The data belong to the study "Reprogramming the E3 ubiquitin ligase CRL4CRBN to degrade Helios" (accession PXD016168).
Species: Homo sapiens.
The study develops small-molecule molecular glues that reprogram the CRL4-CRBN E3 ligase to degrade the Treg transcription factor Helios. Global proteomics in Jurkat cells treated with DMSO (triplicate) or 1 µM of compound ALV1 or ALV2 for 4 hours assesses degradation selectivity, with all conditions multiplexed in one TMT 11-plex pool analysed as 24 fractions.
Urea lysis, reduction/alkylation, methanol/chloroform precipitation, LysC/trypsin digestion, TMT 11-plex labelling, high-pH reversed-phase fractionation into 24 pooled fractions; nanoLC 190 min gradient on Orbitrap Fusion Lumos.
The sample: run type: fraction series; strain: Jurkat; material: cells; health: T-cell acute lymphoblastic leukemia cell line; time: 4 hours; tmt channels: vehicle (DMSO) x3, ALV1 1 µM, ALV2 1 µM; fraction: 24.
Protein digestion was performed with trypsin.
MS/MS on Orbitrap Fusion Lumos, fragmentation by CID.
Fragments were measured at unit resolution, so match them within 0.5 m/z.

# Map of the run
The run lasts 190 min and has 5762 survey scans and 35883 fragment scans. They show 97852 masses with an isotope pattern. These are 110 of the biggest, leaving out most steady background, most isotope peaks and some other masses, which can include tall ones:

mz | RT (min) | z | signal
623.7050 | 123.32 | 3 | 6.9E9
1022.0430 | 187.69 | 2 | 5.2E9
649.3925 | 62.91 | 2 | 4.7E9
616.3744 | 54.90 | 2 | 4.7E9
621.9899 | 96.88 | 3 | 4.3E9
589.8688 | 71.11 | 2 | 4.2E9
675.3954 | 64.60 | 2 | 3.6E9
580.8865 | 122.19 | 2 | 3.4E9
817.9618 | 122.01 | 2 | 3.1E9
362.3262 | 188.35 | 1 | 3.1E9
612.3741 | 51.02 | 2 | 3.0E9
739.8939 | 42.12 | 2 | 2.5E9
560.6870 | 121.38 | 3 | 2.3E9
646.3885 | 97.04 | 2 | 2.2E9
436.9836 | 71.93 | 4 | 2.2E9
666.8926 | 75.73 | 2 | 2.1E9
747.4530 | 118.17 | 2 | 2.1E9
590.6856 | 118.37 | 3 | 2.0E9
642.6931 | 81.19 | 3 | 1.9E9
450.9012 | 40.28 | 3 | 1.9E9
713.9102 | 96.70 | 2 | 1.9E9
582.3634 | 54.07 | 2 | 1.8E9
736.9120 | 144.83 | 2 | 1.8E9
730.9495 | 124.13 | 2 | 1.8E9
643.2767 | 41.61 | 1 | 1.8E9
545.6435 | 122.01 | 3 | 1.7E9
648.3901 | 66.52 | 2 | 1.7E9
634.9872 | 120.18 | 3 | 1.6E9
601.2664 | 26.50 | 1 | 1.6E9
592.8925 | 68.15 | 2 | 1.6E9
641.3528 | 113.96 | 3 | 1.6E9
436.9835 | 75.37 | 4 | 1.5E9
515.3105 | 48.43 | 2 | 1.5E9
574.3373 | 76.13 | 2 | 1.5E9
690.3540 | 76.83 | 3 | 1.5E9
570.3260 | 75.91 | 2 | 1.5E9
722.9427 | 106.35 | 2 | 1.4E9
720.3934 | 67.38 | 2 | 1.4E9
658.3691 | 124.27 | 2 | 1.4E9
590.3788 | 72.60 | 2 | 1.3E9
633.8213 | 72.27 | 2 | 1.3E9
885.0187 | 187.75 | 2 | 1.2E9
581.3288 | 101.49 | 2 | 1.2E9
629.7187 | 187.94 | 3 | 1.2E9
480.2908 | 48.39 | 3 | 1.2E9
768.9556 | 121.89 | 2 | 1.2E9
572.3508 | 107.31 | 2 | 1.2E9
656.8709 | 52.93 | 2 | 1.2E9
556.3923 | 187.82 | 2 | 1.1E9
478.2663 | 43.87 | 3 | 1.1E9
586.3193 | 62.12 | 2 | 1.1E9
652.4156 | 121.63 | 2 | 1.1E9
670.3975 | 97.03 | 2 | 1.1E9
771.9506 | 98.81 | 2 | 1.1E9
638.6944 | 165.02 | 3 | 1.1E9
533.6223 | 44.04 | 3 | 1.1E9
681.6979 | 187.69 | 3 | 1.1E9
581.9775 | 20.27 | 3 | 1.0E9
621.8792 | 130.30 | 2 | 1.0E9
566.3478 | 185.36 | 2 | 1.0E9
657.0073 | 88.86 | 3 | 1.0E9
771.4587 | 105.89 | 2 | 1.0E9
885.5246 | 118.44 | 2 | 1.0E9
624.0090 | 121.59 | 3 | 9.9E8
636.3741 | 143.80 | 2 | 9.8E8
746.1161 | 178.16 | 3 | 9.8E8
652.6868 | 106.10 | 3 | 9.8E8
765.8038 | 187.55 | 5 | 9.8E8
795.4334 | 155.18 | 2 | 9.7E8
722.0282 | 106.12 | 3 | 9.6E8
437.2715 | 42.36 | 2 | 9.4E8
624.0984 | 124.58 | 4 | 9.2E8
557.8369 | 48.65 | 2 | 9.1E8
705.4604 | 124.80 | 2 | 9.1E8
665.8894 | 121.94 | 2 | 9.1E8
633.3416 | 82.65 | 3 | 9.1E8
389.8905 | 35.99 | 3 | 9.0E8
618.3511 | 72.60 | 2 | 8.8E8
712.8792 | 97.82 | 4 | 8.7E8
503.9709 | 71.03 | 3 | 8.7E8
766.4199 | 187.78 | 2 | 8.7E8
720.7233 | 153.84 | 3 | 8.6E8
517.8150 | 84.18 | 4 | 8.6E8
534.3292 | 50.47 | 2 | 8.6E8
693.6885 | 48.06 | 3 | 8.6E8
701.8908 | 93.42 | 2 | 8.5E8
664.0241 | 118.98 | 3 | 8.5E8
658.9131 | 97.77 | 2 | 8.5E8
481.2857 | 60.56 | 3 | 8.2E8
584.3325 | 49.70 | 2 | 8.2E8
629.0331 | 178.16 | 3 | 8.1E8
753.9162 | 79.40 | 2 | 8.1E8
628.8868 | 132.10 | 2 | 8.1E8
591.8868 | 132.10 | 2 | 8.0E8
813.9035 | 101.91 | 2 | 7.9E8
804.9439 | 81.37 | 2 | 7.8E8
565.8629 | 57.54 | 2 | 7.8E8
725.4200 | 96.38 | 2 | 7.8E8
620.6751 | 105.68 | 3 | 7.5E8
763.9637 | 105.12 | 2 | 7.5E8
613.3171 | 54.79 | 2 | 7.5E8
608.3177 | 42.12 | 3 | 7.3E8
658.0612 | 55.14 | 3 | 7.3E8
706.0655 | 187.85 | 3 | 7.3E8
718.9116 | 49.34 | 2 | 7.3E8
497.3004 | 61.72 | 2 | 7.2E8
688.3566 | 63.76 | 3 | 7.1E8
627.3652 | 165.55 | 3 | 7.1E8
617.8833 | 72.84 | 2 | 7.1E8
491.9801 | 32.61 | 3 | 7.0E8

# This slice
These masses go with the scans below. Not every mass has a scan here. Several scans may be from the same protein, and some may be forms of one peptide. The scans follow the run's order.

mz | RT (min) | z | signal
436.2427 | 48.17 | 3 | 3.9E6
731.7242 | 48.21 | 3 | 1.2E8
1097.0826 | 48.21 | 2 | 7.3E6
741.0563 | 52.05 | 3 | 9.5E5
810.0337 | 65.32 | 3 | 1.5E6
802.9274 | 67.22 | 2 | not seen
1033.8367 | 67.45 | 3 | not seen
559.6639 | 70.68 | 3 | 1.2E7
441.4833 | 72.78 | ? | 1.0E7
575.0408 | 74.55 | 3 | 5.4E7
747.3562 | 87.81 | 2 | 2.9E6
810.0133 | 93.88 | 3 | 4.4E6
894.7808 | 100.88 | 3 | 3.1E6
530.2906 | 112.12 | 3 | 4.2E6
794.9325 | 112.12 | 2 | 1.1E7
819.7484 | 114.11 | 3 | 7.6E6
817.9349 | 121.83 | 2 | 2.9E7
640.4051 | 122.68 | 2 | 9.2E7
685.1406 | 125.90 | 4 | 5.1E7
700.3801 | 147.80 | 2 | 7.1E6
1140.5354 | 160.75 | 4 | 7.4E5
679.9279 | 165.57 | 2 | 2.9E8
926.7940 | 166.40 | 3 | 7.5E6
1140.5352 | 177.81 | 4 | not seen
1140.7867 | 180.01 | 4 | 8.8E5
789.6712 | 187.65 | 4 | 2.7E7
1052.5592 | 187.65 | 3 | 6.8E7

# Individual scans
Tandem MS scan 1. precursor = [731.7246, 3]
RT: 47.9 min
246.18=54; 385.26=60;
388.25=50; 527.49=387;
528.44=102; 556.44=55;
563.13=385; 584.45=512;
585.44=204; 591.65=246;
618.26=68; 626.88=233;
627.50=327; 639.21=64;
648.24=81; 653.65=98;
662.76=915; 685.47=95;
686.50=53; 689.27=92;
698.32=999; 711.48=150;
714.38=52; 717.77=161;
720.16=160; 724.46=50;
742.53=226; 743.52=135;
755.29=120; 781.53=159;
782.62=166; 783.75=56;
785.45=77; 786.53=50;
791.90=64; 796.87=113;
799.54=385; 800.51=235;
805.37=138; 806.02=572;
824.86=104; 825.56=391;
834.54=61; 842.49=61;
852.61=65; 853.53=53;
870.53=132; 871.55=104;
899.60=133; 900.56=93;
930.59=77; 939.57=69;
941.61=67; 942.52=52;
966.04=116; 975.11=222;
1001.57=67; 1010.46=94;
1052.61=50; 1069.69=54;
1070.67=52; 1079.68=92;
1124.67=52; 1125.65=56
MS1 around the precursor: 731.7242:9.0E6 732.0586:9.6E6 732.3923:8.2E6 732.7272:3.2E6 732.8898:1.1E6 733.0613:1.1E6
Peak identities: 246.18 [y2]; 527.49 [y5]; 584.45 [y6]; 685.47 [y7]; 742.53 [y8]; 799.54 [y9]; 870.53 [y10]; 941.61 [y11]; 1069.69 [y13]; 648.24 [y16++]; 388.25 [b2]; 556.44 [b4]; 714.38 [b6]; 785.45 [b7]; 842.49 [b8]; 899.60 [b9]; 1124.67 [b12]; 563.13 [b12++]; 591.65 [b13++]; 626.88 [b14++]; 662.76 [b15++]; 698.32 [b16++]; 755.29 [b18++]; 805.37 [b19++]; 1010.46 [b24++]; 724.46 [y8-H2O]; 781.53 [y9-H2O]; 852.61 [y10-H2O]; 1052.61 [y13-NH3]; 653.65 [b15-H2O++]; 585.44 [y6 13C]; 743.52 [y8 13C]; 786.53 [b7 13C]; 800.51 [y9 13C]; 900.56 [b9 13C]
Best match: [+229.1629]-ASPAGTAGGPGAGAAAGGTGPLAAR
Match probability: 99%

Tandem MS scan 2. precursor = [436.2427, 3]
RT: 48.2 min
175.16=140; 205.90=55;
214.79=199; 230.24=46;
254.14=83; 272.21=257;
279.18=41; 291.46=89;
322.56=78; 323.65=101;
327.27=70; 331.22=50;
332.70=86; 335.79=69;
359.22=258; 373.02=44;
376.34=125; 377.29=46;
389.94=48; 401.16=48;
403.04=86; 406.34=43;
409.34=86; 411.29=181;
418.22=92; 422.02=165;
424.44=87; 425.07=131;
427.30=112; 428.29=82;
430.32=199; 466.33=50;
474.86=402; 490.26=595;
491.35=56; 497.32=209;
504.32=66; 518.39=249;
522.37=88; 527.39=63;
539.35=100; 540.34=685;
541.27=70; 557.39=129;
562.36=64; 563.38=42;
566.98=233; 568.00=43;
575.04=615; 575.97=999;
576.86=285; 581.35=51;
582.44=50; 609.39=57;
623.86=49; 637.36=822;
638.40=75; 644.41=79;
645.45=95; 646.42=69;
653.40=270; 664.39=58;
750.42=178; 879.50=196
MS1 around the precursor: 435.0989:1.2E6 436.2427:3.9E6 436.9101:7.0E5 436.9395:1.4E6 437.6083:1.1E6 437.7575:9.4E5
Peak identities: 175.16 [y1]; 272.21 [y2]; 428.29 [y3]; 214.79 [y3++]; 557.39 [y4]; 279.18 [y4++]; 335.79 [y5++]; 409.34 [y6++]; 474.86 [y7++]; 359.22 [b1]; 490.26 [b2]; 637.36 [b3]; 750.42 [b4]; 879.50 [b5]; 518.39 [b6++]; 566.98 [b7++]; 411.29 [y3-NH3]; 539.35 [y4-H2O]; 540.34 [y4-NH3]; 653.40 [y5-NH3]; 331.22 [a1]; 609.39 [a3]; 430.32 [precursor-H2O+++]; 491.35 [b2 13C]; 541.27 [y4-NH3 13C]; 638.40 [b3 13C]
Best match: [+229.1629]-EMFLERPR
Match probability: 99%

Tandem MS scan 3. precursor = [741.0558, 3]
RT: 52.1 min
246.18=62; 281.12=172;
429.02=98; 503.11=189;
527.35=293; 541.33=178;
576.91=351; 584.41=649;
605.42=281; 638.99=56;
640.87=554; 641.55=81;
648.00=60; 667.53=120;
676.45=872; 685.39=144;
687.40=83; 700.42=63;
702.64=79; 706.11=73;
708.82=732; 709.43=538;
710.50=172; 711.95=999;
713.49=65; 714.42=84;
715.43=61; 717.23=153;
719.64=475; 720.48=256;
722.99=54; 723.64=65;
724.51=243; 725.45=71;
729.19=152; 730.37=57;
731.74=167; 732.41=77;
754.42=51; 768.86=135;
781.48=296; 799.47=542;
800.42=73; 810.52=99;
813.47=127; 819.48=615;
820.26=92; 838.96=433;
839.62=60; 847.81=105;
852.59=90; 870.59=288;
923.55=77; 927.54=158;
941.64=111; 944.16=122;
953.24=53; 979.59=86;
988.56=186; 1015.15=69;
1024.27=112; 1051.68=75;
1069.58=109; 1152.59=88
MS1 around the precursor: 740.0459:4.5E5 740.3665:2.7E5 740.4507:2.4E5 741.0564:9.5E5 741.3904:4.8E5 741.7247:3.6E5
Peak identities: 246.18 [y2]; 527.35 [y5]; 584.41 [y6]; 685.39 [y7]; 799.47 [y9]; 941.64 [y11]; 1069.58 [y13]; 648.00 [y16++]; 813.47 [b7]; 927.54 [b9]; 1152.59 [b12]; 576.91 [b12++]; 605.42 [b13++]; 640.87 [b14++]; 711.95 [b16++]; 768.86 [b18++]; 819.48 [b19++]; 953.24 [b22++]; 988.56 [b23++]; 1024.27 [b24++]; 781.48 [y9-H2O]; 923.55 [y11-H2O]; 1051.68 [y13-H2O]; 638.99 [y16-H2O++]; 810.52 [b19-H2O++]; 838.96 [b20-H2O++]; 944.16 [b22-H2O++]; 979.59 [b23-H2O++]; 1015.15 [b24-H2O++]; 714.42 [a6]; 676.45 [y17++ or b15++]; 724.51 [y8-H2O or b6-H2O]; 852.59 [b8-H2O or y10-H2O]; 870.59 [y10 or b8]; 800.42 [y9 13C]
Best match: [+229.1629]-ASPAGT[+27.9949]AGGPGAGAAAGGTGPLAAR
Match probability: 40%
Not ruled out: [+229.1629]-AS[+27.9949]PAGTAGGPGAGAAAGGTGPLAAR 20%

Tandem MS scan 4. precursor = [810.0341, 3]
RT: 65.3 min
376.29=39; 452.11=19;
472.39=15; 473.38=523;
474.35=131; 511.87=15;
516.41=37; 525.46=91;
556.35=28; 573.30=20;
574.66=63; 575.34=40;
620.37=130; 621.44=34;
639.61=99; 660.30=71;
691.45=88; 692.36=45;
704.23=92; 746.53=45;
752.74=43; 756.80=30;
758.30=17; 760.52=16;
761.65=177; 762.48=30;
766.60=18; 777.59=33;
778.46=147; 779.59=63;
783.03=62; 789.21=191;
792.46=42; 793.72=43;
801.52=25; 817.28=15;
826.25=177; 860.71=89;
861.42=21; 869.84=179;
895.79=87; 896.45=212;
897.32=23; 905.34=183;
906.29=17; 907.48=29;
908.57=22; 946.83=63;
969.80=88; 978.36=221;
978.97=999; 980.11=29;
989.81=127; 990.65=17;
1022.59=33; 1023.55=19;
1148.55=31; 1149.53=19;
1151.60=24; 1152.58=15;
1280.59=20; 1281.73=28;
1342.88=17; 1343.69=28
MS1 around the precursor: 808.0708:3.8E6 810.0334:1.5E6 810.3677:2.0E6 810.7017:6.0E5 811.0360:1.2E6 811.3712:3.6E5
Peak identities: -
Best match: no reliable match

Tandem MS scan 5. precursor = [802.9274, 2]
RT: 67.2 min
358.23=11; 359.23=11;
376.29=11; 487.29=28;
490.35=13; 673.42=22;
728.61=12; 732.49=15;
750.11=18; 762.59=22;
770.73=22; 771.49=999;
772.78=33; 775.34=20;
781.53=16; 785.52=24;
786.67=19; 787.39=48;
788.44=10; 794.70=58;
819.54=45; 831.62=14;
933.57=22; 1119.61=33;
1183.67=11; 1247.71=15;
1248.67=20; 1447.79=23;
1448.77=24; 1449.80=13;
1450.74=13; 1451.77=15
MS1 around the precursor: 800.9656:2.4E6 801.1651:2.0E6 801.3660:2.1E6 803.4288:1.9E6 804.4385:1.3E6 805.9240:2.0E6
Peak identities: 487.29 [b2]
Best match: [+229.1629]-EQLVEM[+15.9949]TGLSPR
Match probability: 40%
Not ruled out: [+229.1629]-GAGQEQGM[+15.9949]PAGK[+229.1629] 15%

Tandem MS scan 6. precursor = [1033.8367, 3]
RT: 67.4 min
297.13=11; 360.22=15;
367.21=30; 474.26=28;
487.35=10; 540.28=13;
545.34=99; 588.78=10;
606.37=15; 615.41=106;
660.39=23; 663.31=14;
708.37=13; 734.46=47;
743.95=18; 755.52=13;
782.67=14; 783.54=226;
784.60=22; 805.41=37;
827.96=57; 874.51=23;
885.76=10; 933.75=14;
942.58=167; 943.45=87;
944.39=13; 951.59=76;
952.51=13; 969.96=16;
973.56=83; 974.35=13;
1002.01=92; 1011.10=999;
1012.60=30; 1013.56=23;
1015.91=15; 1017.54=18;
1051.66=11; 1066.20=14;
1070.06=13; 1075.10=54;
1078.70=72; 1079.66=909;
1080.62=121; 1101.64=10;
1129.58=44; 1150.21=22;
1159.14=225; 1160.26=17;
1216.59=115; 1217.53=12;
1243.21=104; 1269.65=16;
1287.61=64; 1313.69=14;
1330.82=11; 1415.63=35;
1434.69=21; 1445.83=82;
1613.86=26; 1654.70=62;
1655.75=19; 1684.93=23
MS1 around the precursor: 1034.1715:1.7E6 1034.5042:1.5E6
Peak identities: 474.26 [y6]; 545.34 [y7]; 660.39 [y8]; 943.45 [y11]; 1129.58 [y13]; 1216.59 [y14]; 1287.61 [y15]; 1415.63 [y16]; 1654.70 [y19]; 827.96 [y19++]; 1011.10 [y23++]; 1075.10 [y24++]; 1159.14 [y26++]; 1243.21 [y28++]; 487.35 [b3]; 615.41 [b4]; 783.54 [b6]; 951.59 [b8]; 1079.66 [b9]; 1330.82 [b12]; 1445.83 [b13]; 1613.86 [b15]; 1684.93 [b16]; 942.58 [b18++]; 1434.69 [b30++]; 1012.60 [y12-H2O]; 1002.01 [y23-H2O++]; 1150.21 [y26-H2O++]; 784.60 [b6 13C]; 944.39 [y11 13C]; 952.51 [b8 13C]; 1013.56 [y12-H2O 13C]; 1080.62 [b9 13C]; 1217.53 [y14 13C]; 1655.75 [y19 13C]
Best match: [+229.1629]-GSLQPAPAQPPGDPAAQASVSN[-17.0265]GEDAGGGAGR
Match probability: 70%

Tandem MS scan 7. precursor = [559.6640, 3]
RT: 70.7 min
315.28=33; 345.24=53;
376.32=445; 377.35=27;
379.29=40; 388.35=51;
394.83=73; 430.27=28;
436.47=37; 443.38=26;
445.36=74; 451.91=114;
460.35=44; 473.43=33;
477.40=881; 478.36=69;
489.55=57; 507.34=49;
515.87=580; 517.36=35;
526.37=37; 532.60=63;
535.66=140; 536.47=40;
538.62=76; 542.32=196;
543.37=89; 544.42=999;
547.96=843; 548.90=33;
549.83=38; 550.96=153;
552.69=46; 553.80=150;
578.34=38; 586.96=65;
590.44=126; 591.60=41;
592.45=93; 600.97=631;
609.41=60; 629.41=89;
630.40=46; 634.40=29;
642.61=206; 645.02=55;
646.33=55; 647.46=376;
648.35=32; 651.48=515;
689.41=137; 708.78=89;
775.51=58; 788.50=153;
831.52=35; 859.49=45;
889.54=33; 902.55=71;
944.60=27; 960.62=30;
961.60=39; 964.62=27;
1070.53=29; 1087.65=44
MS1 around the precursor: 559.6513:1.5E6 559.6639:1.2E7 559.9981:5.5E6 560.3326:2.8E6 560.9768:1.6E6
Peak identities: 376.32 [y1]; 477.40 [y2]; 590.44 [y3]; 647.46 [y4]; 775.51 [y5]; 388.35 [y5++]; 889.54 [y6]; 445.36 [y6++]; 443.38 [b2]; 542.32 [b3]; 689.41 [b4]; 788.50 [b5]; 394.83 [b5++]; 902.55 [b6]; 451.91 [b6++]; 515.87 [b7++]; 1087.65 [b8]; 544.42 [b8++]; 600.97 [b9++]; 651.48 [b10++]; 460.35 [y2-NH3]; 629.41 [y4-H2O]; 642.61 [b10-H2O++]; 553.80 [precursor-H2O+++]; 377.35 [y1 13C]; 478.36 [y2 13C]; 543.37 [b3 13C]; 591.60 [y3 13C]; 648.35 [y4 13C]
Best match: [+229.1629]-NVVM[+15.9949]VNQGLTK[+229.1629]
Match probability: 99%

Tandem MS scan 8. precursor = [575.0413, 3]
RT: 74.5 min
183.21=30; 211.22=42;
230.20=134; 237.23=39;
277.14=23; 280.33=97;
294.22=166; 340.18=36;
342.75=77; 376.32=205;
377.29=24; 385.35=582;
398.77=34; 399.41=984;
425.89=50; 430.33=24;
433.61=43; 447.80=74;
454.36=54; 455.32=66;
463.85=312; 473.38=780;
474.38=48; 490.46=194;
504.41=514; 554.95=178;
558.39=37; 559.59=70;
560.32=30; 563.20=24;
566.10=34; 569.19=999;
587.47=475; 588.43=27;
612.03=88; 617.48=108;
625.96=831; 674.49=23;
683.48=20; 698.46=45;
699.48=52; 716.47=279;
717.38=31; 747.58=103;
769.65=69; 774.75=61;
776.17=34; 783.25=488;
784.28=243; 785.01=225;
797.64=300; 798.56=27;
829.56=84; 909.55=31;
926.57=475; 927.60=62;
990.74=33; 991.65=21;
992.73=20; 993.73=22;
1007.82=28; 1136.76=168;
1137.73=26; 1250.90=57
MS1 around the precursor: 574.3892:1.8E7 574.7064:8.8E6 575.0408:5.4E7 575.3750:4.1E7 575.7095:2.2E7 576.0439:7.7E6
Peak identities: 376.32 [y1]; 473.38 [y2]; 237.23 [y2++]; 716.47 [y4]; 829.56 [y5]; 926.57 [y6]; 463.85 [y6++]; 342.75 [b2++]; 797.64 [b3]; 399.41 [b3++]; 447.80 [b4++]; 1007.82 [b5]; 504.41 [b5++]; 1250.90 [b7]; 625.96 [b7++]; 674.49 [b8++]; 698.46 [y4-H2O]; 699.48 [y4-NH3]; 909.55 [y6-NH3]; 990.74 [b5-NH3]; 769.65 [a3]; 294.22 [b1++ or y3++]; 587.47 [y3 or b1]; 1136.76 [y8 or b6]; 377.29 [y1 13C]; 474.38 [y2 13C]; 717.38 [y4 13C]; 798.56 [b3 13C]; 927.60 [y6 13C]; 991.65 [b5-NH3 13C]
Best match: [+229.1629]-K[+229.1629]PIPLENPK[+229.1629]
Match probability: 99%

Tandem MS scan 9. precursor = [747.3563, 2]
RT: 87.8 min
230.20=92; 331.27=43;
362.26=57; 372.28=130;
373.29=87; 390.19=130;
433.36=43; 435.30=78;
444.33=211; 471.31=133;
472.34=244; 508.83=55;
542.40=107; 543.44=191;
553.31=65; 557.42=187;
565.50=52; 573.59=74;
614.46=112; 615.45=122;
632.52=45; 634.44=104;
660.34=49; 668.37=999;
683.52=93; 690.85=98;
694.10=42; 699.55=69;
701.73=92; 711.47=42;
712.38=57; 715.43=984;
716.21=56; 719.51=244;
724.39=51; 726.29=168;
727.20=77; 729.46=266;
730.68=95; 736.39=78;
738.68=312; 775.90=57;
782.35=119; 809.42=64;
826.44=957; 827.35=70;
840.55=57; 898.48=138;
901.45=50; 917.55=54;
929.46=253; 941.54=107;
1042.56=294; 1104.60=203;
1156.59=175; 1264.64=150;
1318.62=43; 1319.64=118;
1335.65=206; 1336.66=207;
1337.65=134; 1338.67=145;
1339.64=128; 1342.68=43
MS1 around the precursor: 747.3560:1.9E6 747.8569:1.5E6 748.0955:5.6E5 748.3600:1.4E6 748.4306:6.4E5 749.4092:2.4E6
Peak identities: 565.50 [y4]; 712.38 [y5]; 826.44 [y6]; 941.54 [y7]; 471.31 [y7++]; 1104.60 [y8]; 390.19 [b1]; 553.31 [b2]; 668.37 [b3]; 782.35 [b4]; 929.46 [b5]; 1042.56 [b6]; 1156.59 [b7]; 1319.64 [b8]; 435.30 [y3-NH3]; 809.42 [y6-NH3]; 362.26 [a1]; 901.45 [a5]; 738.68 [precursor-H2O++]; 827.35 [y6 13C]
Best match: [+229.1629]-C[+57.0215]YDNFINYR
Match probability: 99%

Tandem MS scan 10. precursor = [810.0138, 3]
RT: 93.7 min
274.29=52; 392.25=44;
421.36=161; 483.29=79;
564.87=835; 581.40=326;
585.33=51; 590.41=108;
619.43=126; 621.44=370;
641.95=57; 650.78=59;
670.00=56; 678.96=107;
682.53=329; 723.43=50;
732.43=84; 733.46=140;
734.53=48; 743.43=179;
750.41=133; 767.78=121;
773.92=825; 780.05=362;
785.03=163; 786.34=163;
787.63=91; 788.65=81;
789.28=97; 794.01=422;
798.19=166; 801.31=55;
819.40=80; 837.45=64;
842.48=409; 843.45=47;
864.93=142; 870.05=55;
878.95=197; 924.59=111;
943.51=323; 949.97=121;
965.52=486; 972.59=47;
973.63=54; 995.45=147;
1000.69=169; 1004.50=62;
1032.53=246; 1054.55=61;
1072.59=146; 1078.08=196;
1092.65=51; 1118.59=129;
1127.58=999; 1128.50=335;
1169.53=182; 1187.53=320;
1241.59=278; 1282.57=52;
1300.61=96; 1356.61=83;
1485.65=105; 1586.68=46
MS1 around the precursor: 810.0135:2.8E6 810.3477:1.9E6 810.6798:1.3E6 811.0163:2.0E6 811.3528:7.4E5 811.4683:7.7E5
Peak identities: 274.29 [y2]; 421.36 [y3]; 581.40 [y4]; 682.53 [y5]; 842.48 [y6]; 943.51 [y7]; 1072.59 [y8]; 1187.53 [y9]; 1300.61 [y10]; 650.78 [y10++]; 590.41 [b3]; 750.41 [b4]; 837.45 [b5]; 965.52 [b6]; 483.29 [b6++]; 564.87 [b7++]; 1241.59 [b8]; 621.44 [b8++]; 1356.61 [b9]; 678.96 [b9++]; 1485.65 [b10]; 743.43 [b10++]; 1586.68 [b11]; 794.01 [b11++]; 924.59 [b13++]; 1004.50 [b14++]; 1078.08 [b15++]; 1127.58 [b16++]; 1054.55 [y8-H2O]; 1169.53 [y9-H2O]; 585.33 [y9-H2O++]; 1282.57 [y10-H2O]; 641.95 [y10-H2O++]; 723.43 [y11-H2O++]; 787.63 [y12-H2O++]; 819.40 [b5-H2O]; 670.00 [b9-H2O++]; 785.03 [b11-H2O++]; 864.93 [b12-H2O++]; 995.45 [b14-H2O++]; 1118.59 [b16-H2O++]; 732.43 [y11++ or b4-H2O]; 843.45 [y6 13C]
Best match: [+229.1629]-C[+57.0215]AEC[+57.0215]SQYLDETC[+57.0215]TC[+57.0215]FVR
Match probability: 99%

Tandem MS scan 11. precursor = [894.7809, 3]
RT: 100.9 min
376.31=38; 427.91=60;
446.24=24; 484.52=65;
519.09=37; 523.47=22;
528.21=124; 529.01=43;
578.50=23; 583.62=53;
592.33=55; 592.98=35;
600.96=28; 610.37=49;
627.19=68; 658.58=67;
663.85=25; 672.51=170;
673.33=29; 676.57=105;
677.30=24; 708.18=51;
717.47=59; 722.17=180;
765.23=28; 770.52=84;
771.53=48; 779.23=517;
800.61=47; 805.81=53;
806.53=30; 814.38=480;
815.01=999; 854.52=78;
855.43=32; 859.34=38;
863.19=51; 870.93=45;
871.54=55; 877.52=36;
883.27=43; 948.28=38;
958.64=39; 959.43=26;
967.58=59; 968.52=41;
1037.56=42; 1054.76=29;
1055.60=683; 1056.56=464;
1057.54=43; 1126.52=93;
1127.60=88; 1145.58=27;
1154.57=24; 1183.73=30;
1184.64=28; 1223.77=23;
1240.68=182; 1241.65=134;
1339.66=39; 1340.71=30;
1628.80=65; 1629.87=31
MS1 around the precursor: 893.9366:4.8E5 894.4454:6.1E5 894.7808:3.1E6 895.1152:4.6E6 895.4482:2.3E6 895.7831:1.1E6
Peak identities: 376.31 [y1]; 523.47 [y2]; 610.37 [y3]; 770.52 [y4]; 871.54 [y5]; 958.64 [y6]; 1055.60 [y7]; 1126.52 [y8]; 1240.68 [y9]; 1339.66 [y10]; 1628.80 [y12]; 815.01 [y12++]; 446.24 [b2]; 717.47 [b5]; 967.58 [b7]; 484.52 [b7++]; 1054.76 [b8]; 672.51 [b10++]; 722.17 [b11++]; 779.23 [b12++]; 814.38 [b13++]; 863.19 [b14++]; 528.21 [b8++ or y7++]; 771.53 [y4 13C]; 968.52 [b7 13C]; 1056.56 [y7 13C]; 1241.65 [y9 13C]; 1340.71 [y10 13C]; 1629.87 [y12 13C]
Best match: [+229.1629]-SELSAHLSEC[+57.0215]VNAPSTC[+57.0215]SFK[+229.1629]
Match probability: 99%

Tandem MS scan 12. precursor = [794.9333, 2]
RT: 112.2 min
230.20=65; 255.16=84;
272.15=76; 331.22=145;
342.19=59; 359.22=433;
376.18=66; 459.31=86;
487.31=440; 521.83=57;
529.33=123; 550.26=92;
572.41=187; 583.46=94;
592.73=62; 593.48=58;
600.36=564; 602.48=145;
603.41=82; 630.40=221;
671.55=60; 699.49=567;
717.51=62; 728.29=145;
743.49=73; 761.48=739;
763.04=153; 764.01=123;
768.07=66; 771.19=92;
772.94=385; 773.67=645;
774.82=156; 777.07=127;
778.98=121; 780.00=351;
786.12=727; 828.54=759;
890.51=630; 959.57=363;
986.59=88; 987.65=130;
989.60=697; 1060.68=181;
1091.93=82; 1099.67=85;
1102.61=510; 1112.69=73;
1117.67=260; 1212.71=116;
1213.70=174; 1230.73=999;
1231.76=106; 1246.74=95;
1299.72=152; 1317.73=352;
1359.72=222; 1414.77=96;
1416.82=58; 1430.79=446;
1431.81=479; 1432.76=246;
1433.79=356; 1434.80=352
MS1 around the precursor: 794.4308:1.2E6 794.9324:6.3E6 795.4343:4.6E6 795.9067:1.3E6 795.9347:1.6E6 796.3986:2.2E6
Peak identities: 272.15 [y2]; 359.22 [y3]; 529.33 [y5]; 630.40 [y6]; 761.48 [y7]; 890.51 [y8]; 989.60 [y9]; 1102.61 [y10]; 1230.73 [y11]; 487.31 [b2]; 600.36 [b3]; 699.49 [b4]; 828.54 [b5]; 959.57 [b6]; 1060.68 [b7]; 1117.67 [b8]; 1317.73 [b10]; 1414.77 [b11]; 255.16 [y2-NH3]; 342.19 [y3-NH3]; 743.49 [y7-H2O]; 583.46 [b3-NH3]; 1099.67 [b8-H2O]; 1299.72 [b10-H2O]; 331.22 [a1]; 459.31 [a2]; 572.41 [a3]; 671.55 [a4]; 1212.71 [b9-H2O or y11-H2O]; 1213.70 [b9-NH3 or y11-NH3]; 786.12 [precursor-H2O++]; 1231.76 [y11 13C]
Best match: [+229.1629]-EQLVEMTGLSPR
Match probability: 99%

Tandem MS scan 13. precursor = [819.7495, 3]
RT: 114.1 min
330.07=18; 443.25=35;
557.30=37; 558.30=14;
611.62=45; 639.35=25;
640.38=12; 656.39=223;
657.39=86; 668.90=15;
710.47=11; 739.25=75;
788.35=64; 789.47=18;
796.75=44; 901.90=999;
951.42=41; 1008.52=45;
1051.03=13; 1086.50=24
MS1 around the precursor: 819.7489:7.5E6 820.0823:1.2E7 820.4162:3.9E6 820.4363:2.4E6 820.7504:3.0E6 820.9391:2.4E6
Peak identities: 611.62 [y9++]; 739.25 [y12++]; 796.75 [y13++]; 901.90 [y15++]; 951.42 [y16++]; 330.07 [b3]; 443.25 [b4]; 557.30 [b5]; 656.39 [b6]; 639.35 [b6-NH3]; 558.30 [b5 13C]; 640.38 [b6-NH3 13C]; 657.39 [b6 13C]
Best match: [+42.0106]-SAELNVPIDPSAPAC[+57.0215]PEPGHK[+229.1629]
Match probability: 90%

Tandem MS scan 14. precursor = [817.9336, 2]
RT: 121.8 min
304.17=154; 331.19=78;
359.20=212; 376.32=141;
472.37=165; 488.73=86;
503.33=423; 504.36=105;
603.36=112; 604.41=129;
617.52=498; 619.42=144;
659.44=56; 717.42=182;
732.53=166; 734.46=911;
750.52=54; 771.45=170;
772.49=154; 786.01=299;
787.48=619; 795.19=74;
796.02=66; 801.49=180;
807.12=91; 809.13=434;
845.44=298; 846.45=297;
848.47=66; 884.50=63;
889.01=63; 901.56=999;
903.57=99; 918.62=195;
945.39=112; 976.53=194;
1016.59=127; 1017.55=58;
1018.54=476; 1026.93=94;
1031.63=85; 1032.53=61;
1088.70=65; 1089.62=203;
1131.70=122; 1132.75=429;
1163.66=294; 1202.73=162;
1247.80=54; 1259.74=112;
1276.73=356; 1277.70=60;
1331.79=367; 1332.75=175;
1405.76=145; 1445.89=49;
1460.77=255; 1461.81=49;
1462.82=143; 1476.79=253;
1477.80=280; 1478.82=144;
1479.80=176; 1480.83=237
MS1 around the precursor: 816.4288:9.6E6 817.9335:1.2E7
Peak identities: 304.17 [y2]; 659.44 [y5]; 787.48 [y6]; 901.56 [y7]; 1016.59 [y8]; 1163.66 [y9]; 1276.73 [y10]; 359.20 [b1]; 472.37 [b2]; 619.42 [b3]; 734.46 [b4]; 848.47 [b5]; 976.53 [b6]; 1089.62 [b7]; 1202.73 [b8]; 1331.79 [b9]; 1460.77 [b10]; 884.50 [y7-NH3]; 1259.74 [y10-NH3]; 717.42 [b4-NH3]; 331.19 [a1]; 809.13 [precursor-H2O++]; 1017.55 [y8 13C]; 1277.70 [y10 13C]; 1332.75 [b9 13C]; 1461.81 [b10 13C]
Best match: [+229.1629]-EIFDNQLLEER
Match probability: 99%

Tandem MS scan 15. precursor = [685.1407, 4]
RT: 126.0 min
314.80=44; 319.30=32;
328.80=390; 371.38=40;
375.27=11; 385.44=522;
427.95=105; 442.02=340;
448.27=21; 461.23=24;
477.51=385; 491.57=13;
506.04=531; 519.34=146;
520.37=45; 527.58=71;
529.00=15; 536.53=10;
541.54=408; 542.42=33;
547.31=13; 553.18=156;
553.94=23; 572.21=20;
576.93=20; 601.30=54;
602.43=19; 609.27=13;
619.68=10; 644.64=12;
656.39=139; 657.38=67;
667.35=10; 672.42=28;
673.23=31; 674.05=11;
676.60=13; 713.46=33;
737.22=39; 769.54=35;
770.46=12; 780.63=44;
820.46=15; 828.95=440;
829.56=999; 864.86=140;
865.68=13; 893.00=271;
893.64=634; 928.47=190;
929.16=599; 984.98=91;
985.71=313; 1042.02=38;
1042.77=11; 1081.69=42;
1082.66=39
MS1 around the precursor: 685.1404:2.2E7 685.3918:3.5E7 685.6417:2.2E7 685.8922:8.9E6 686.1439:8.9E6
Peak identities: 601.30 [y5]; 672.42 [y11++]; 737.22 [y12++]; 780.63 [y13++]; 828.95 [y14++]; 553.18 [y14+++]; 864.86 [y15++]; 893.00 [y16++]; 928.47 [y17++]; 984.98 [y18++]; 448.27 [b2]; 519.34 [b3]; 656.39 [b4]; 328.80 [b4++]; 769.54 [b5]; 385.44 [b5++]; 442.02 [b6++]; 477.51 [b7++]; 506.04 [b8++]; 1081.69 [b9]; 541.54 [b9++]; 520.37 [b3 13C]; 602.43 [y5 13C]; 657.38 [b4 13C]; 770.46 [b5 13C]
Best match: [+229.1629]-FAAHLIAGAPSEGSGALK[+229.1629]PELSR
Match probability: 99%

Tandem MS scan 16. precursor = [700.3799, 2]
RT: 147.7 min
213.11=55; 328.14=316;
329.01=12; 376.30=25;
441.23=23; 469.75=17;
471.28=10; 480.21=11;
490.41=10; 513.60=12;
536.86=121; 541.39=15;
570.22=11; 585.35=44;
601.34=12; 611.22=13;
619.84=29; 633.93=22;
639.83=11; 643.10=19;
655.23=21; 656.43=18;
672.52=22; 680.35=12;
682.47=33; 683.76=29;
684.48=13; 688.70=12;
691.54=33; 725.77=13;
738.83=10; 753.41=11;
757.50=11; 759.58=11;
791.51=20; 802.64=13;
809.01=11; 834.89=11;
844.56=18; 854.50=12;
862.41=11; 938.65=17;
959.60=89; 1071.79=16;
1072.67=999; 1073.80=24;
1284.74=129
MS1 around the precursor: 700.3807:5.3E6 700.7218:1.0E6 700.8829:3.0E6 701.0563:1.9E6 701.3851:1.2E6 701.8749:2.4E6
Peak identities: 328.14 [y3]; 441.23 [y4]; 757.50 [b5]; 844.56 [b6]; 959.60 [b7]; 1072.67 [b8]; 1284.74 [b10]; 213.11 [y2-H2O]; 691.54 [precursor-H2O++]; 1073.80 [b8 13C]
Best match: [+229.1629]-VIVDTSDLPDP
Match probability: 99%

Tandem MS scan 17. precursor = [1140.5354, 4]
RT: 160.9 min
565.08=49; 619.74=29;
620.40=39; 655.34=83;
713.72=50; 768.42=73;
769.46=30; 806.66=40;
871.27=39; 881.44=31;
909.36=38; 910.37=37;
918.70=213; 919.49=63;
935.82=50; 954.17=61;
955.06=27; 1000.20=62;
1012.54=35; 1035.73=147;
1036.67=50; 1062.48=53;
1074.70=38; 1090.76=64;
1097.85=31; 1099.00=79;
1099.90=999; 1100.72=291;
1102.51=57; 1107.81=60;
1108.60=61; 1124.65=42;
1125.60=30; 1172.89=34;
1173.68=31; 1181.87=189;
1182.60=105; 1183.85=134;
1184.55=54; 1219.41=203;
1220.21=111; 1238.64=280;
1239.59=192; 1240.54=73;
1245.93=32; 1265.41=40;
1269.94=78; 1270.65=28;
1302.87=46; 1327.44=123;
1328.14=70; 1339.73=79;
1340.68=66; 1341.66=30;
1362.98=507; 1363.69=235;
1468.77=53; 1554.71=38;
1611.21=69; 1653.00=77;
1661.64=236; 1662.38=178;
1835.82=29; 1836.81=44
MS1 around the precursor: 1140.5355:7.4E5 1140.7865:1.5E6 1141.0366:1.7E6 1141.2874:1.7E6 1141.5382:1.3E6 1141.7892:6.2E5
Peak identities: 655.34 [y5]; 768.42 [y6]; 881.44 [y7]; 1012.54 [y8]; 1238.64 [y10]; 1339.73 [y11]; 1835.82 [y16]; 918.70 [y16++]; 954.17 [y17++]; 1097.85 [y20++]; 1181.87 [y22++]; 1245.93 [y23++]; 565.08 [b6++]; 806.66 [b11++]; 1000.20 [b14++]; 1035.73 [b15++]; 1099.90 [b16++]; 1183.85 [b18++]; 1219.41 [b19++]; 1269.94 [b20++]; 1327.44 [b21++]; 1362.98 [b22++]; 1661.64 [b28++]; 769.46 [y6 13C]; 1239.59 [y10 13C]; 1340.68 [y11 13C]
Best match: [+229.1629]-K[+229.1629]EPDAEPAEGEEEEAQPAATDAPNGDLTPEMILSMM[+15.9949]DR
Match probability: 50%
Not ruled out: [+229.1629]-K[+229.1629]EPDAEPAEGEEEEAQPAATDAPNGDLTPEMILSM[+15.9949]MDR 45%

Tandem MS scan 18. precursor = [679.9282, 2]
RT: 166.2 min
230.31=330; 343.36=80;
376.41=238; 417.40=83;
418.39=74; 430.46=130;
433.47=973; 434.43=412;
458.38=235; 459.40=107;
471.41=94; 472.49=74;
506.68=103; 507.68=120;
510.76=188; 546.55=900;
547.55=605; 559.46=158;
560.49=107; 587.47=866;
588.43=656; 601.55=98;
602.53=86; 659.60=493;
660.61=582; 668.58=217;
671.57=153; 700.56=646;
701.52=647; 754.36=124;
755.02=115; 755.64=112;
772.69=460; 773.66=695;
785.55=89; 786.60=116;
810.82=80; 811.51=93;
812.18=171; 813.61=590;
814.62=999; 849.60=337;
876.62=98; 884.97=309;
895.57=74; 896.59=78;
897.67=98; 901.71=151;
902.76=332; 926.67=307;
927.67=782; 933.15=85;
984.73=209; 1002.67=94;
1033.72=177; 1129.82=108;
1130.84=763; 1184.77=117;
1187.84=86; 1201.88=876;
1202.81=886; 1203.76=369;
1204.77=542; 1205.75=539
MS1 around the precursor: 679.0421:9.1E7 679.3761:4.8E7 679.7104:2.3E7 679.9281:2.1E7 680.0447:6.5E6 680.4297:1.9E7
Peak identities: -
Best match: unknown

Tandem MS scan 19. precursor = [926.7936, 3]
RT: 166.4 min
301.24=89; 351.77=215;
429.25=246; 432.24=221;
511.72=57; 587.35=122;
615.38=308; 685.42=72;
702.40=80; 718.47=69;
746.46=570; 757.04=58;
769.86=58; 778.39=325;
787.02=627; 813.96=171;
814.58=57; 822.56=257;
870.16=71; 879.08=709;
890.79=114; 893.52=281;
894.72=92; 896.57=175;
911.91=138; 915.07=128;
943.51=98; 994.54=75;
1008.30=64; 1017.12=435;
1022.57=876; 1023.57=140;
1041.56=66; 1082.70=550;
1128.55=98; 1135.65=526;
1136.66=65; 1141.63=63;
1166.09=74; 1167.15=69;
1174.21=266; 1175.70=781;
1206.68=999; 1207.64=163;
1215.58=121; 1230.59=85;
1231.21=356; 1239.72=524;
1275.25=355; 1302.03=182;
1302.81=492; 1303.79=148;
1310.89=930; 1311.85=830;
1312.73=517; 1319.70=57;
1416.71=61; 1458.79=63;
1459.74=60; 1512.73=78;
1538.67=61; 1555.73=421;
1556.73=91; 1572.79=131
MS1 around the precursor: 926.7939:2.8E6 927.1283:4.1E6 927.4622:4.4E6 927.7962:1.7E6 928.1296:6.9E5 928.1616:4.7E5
Peak identities: 432.24 [y3]; 702.40 [y5]; 351.77 [y5++]; 1319.70 [y11]; 1572.79 [y14]; 787.02 [y14++]; 822.56 [y15++]; 879.08 [y16++]; 943.51 [y17++]; 1017.12 [y18++]; 1082.70 [y19++]; 1175.70 [y20++]; 1239.72 [y21++]; 301.24 [b1]; 429.25 [b2]; 615.38 [b3]; 746.46 [b4]; 893.52 [b5]; 1022.57 [b6]; 1135.65 [b7]; 1206.68 [b8]; 1174.21 [b19++]; 1302.81 [b21++]; 685.42 [y5-NH3]; 1041.56 [y8-NH3]; 1128.55 [y9-NH3]; 1215.58 [y10-NH3]; 1458.79 [y13-NH3]; 870.16 [y16-H2O++]; 1230.59 [y21-H2O++]; 587.35 [a3]; 718.47 [a4]; 994.54 [a6]; 894.72 [b5 13C]; 1023.57 [b6 13C]; 1136.66 [b7 13C]; 1207.64 [b8 13C]
Best match: [+229.1629]-AQWMFELAPGVSSSNLENRPC[+57.0215]R
Match probability: 99%

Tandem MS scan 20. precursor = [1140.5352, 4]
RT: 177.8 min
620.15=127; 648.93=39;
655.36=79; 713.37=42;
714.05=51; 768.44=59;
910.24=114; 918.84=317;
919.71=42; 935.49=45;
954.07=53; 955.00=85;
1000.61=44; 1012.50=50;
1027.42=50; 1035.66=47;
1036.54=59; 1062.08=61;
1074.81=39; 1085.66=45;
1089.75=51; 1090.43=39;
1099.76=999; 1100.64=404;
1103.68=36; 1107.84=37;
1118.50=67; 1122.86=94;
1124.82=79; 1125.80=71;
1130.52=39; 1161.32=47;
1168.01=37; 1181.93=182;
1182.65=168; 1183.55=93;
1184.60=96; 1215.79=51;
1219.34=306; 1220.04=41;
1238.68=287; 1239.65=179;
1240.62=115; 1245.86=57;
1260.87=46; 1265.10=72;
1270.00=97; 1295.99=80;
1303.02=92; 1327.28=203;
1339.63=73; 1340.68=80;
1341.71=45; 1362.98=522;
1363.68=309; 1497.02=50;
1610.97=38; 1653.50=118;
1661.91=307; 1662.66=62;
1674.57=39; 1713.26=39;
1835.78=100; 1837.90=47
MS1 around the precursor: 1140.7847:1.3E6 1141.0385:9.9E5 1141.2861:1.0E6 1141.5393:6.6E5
Peak identities: 655.36 [y5]; 768.44 [y6]; 1012.50 [y8]; 1238.68 [y10]; 620.15 [y10++]; 1339.63 [y11]; 1835.78 [y16]; 918.84 [y16++]; 954.07 [y17++]; 1062.08 [y19++]; 1181.93 [y22++]; 1245.86 [y23++]; 648.93 [b8++]; 713.37 [b9++]; 935.49 [b13++]; 1035.66 [b15++]; 1099.76 [b16++]; 1219.34 [b19++]; 1270.00 [b20++]; 1327.28 [b21++]; 1362.98 [b22++]; 1497.02 [b25++]; 1610.97 [b27++]; 1239.65 [y10 13C]
Best match: [+229.1629]-K[+229.1629]EPDAEPAEGEEEEAQPAATDAPNGDLTPEMILSMM[+15.9949]DR
Match probability: 45%
Not ruled out: [+229.1629]-K[+229.1629]EPDAEPAEGEEEEAQPAATDAPNGDLTPEMILSM[+15.9949]MDR 40%

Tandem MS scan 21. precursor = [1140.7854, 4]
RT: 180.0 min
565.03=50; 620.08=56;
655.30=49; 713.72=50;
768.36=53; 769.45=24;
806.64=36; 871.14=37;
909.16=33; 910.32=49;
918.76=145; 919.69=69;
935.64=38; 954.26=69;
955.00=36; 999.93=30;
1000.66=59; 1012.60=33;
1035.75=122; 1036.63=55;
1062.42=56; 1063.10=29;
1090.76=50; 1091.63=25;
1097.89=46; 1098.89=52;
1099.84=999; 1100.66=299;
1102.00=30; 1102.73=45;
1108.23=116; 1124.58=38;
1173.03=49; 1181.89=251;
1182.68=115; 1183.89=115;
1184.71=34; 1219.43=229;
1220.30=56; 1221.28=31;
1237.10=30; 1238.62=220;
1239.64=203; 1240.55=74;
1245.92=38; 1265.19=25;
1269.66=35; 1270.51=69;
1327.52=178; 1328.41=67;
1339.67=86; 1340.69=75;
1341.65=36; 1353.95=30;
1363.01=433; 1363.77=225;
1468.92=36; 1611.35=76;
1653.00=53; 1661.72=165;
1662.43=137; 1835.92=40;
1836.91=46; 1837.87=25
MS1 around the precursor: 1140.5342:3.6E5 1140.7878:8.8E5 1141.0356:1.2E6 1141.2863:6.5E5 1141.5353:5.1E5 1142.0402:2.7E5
Peak identities: 655.30 [y5]; 768.36 [y6]; 1012.60 [y8]; 1238.62 [y10]; 1339.67 [y11]; 1062.42 [y19++]; 1181.89 [y22++]; 565.03 [b6++]; 806.64 [b11++]; 935.64 [b13++]; 1035.75 [b15++]; 1099.84 [b16++]; 1183.89 [b18++]; 1219.43 [b19++]; 1269.66 [b20++]; 1327.52 [b21++]; 1363.01 [b22++]; 1468.92 [b24++]; 1611.35 [b27++]; 1661.72 [b28++]; 769.45 [y6 13C]; 1239.64 [y10 13C]; 1340.69 [y11 13C]
Best match: [+229.1629]-K[+229.1629]EPDAEPAEGEEEEAQPAATDAPN[+0.9840]GDLTPEMILSMM[+15.9949]DR
Match probability: 40%
Not ruled out: [+229.1629]-K[+229.1629]EPDAEPAEGEEEEAQPAATDAPN[+0.9840]GDLTPEMILSM[+15.9949]MDR 35%; [+229.1629]-K[+229.1629]EPDAEPAEGEEEEAQPAATDAPNGDLTPEMILSM[+15.9949]MDR isolated at M+1 10%

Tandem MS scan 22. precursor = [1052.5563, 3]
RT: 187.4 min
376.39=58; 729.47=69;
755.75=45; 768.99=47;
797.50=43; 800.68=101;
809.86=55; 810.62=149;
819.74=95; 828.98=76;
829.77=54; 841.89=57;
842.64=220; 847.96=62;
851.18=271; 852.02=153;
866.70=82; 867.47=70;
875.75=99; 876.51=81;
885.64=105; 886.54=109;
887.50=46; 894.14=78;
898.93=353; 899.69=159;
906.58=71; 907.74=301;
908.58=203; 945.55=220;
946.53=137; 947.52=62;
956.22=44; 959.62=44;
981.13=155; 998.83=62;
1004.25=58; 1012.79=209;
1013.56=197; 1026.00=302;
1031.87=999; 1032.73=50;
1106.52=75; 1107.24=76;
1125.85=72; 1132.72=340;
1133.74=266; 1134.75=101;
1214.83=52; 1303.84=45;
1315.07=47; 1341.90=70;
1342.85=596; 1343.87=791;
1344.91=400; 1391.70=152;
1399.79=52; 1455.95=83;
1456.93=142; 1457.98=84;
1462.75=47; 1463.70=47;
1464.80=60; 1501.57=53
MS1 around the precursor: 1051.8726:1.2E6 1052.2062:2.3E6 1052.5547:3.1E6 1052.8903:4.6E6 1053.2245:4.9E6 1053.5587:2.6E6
Peak identities: 376.39 [y1]; 906.58 [y6]; 1132.72 [y8]; 1342.85 [y10]; 1455.95 [y11]; 729.47 [b5]; 945.55 [b7]; 1462.75 [b11]; 800.68 [b12++]; 851.18 [b13++]; 907.74 [b14++]; 956.22 [b15++]; 1012.79 [b16++]; 1125.85 [b18++]; 898.93 [b14-H2O++ or b14-NH3++]; 946.53 [b7 13C]; 1133.74 [y8 13C]; 1463.70 [b11 13C]
Best match: [+229.1629]-EGLAESEPM[+15.9949]IC[+57.0215]HTLPLPEGFQVVK[+229.1629]
Match probability: 90%

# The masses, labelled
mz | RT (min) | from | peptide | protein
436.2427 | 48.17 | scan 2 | [+229.1629]-EMFLERPR | FBXO9
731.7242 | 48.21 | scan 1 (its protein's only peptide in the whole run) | [+229.1629]-ASPAGTAGGPGAGAAAGGTGPLAAR | TAF10 (rests on one peptide)
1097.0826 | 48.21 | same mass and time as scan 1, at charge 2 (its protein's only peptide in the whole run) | [+229.1629]-ASPAGTAGGPGAGAAAGGTGPLAAR | TAF10 (rests on one peptide)
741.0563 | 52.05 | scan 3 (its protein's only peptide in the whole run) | [+229.1629]-ASPAGT[+27.9949]AGGPGAGAAAGGTGPLAAR (only a guess) | TAF10, if the peptide is right (rests on one peptide)
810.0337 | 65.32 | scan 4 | unassigned | -
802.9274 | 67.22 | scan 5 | [+229.1629]-EQLVEM[+15.9949]TGLSPR (only a guess) | ISL2 (or a close relative), if the peptide is right
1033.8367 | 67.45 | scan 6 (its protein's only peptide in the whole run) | [+229.1629]-GSLQPAPAQPPGDPAAQASVSN[-17.0265]GEDAGGGAGR (uncertain) | UBFD1, if the peptide is right (rests on one peptide)
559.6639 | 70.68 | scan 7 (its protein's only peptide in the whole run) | [+229.1629]-NVVM[+15.9949]VNQGLTK[+229.1629] | CCNB1 (rests on one peptide)
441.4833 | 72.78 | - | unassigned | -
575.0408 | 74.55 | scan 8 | [+229.1629]-K[+229.1629]PIPLENPK[+229.1629] | NOC3L
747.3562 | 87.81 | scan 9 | [+229.1629]-C[+57.0215]YDNFINYR | DHX15
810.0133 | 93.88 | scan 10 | [+229.1629]-C[+57.0215]AEC[+57.0215]SQYLDETC[+57.0215]TC[+57.0215]FVR | ISL2
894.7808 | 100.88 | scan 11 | [+229.1629]-SELSAHLSEC[+57.0215]VNAPSTC[+57.0215]SFK[+229.1629] | TRAF3
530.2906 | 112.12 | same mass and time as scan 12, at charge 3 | [+229.1629]-EQLVEMTGLSPR | ISL2 (or a close relative)
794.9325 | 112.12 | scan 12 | [+229.1629]-EQLVEMTGLSPR | ISL2 (or a close relative)
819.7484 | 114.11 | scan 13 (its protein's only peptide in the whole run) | [+42.0106]-SAELNVPIDPSAPAC[+57.0215]PEPGHK[+229.1629] | ORAI2 (rests on one peptide)
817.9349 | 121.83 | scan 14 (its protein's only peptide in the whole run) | [+229.1629]-EIFDNQLLEER | PWWP3A (rests on one peptide)
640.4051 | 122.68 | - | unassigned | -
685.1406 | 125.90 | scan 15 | [+229.1629]-FAAHLIAGAPSEGSGALK[+229.1629]PELSR | NOC3L
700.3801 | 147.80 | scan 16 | [+229.1629]-VIVDTSDLPDP | TRAF3
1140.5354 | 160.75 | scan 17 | [+229.1629]-K[+229.1629]EPDAEPAEGEEEEAQPAATDAPNGDLTPEMILSMM[+15.9949]DR (site uncertain) | CTCF
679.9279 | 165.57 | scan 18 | unassigned | -
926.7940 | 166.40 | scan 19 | [+229.1629]-AQWMFELAPGVSSSNLENRPC[+57.0215]R | FBXO9
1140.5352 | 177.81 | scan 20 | [+229.1629]-K[+229.1629]EPDAEPAEGEEEEAQPAATDAPNGDLTPEMILSMM[+15.9949]DR (site uncertain) | CTCF
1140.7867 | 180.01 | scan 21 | [+229.1629]-K[+229.1629]EPDAEPAEGEEEEAQPAATDAPN[+0.9840]GDLTPEMILSMM[+15.9949]DR (modification uncertain) | CTCF
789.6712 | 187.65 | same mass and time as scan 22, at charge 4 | [+229.1629]-EGLAESEPM[+15.9949]IC[+57.0215]HTLPLPEGFQVVK[+229.1629] | CTCF
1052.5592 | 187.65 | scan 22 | [+229.1629]-EGLAESEPM[+15.9949]IC[+57.0215]HTLPLPEGFQVVK[+229.1629] | CTCF

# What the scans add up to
- Scans 2 and 19: 2 peptides of F-box only protein 9 (FBXO9, Q9UK97). These scans cover residues 48-69 and 256-263 of its 447 residues.
- Scans 8 and 15: 2 peptides of Nucleolar complex protein 3 homolog (NOC3L, Q8WTT2). These scans cover residues 60-68 and 707-729 of its 800 residues.
- Scans 10 and 12: 2 peptides of Insulin gene enhancer protein ISL-2 (ISL2, Q96A47). These scans cover residues 55-71 and 222-233 of its 359 residues. 1 of the peptides could also come from a close relative. Scan 5 may belong here too.
- Scans 11 and 16: 2 peptides of TNF receptor-associated factor 3 (TRAF3, Q13114). These scans cover residues 216-235 and 558-568 of its 568 residues.
- Scans 17, 20, 21 and 22: 2 peptides of Transcriptional repressor CTCF (CTCF, P49711). These scans cover residues 145-168 and 690-727 of its 727 residues.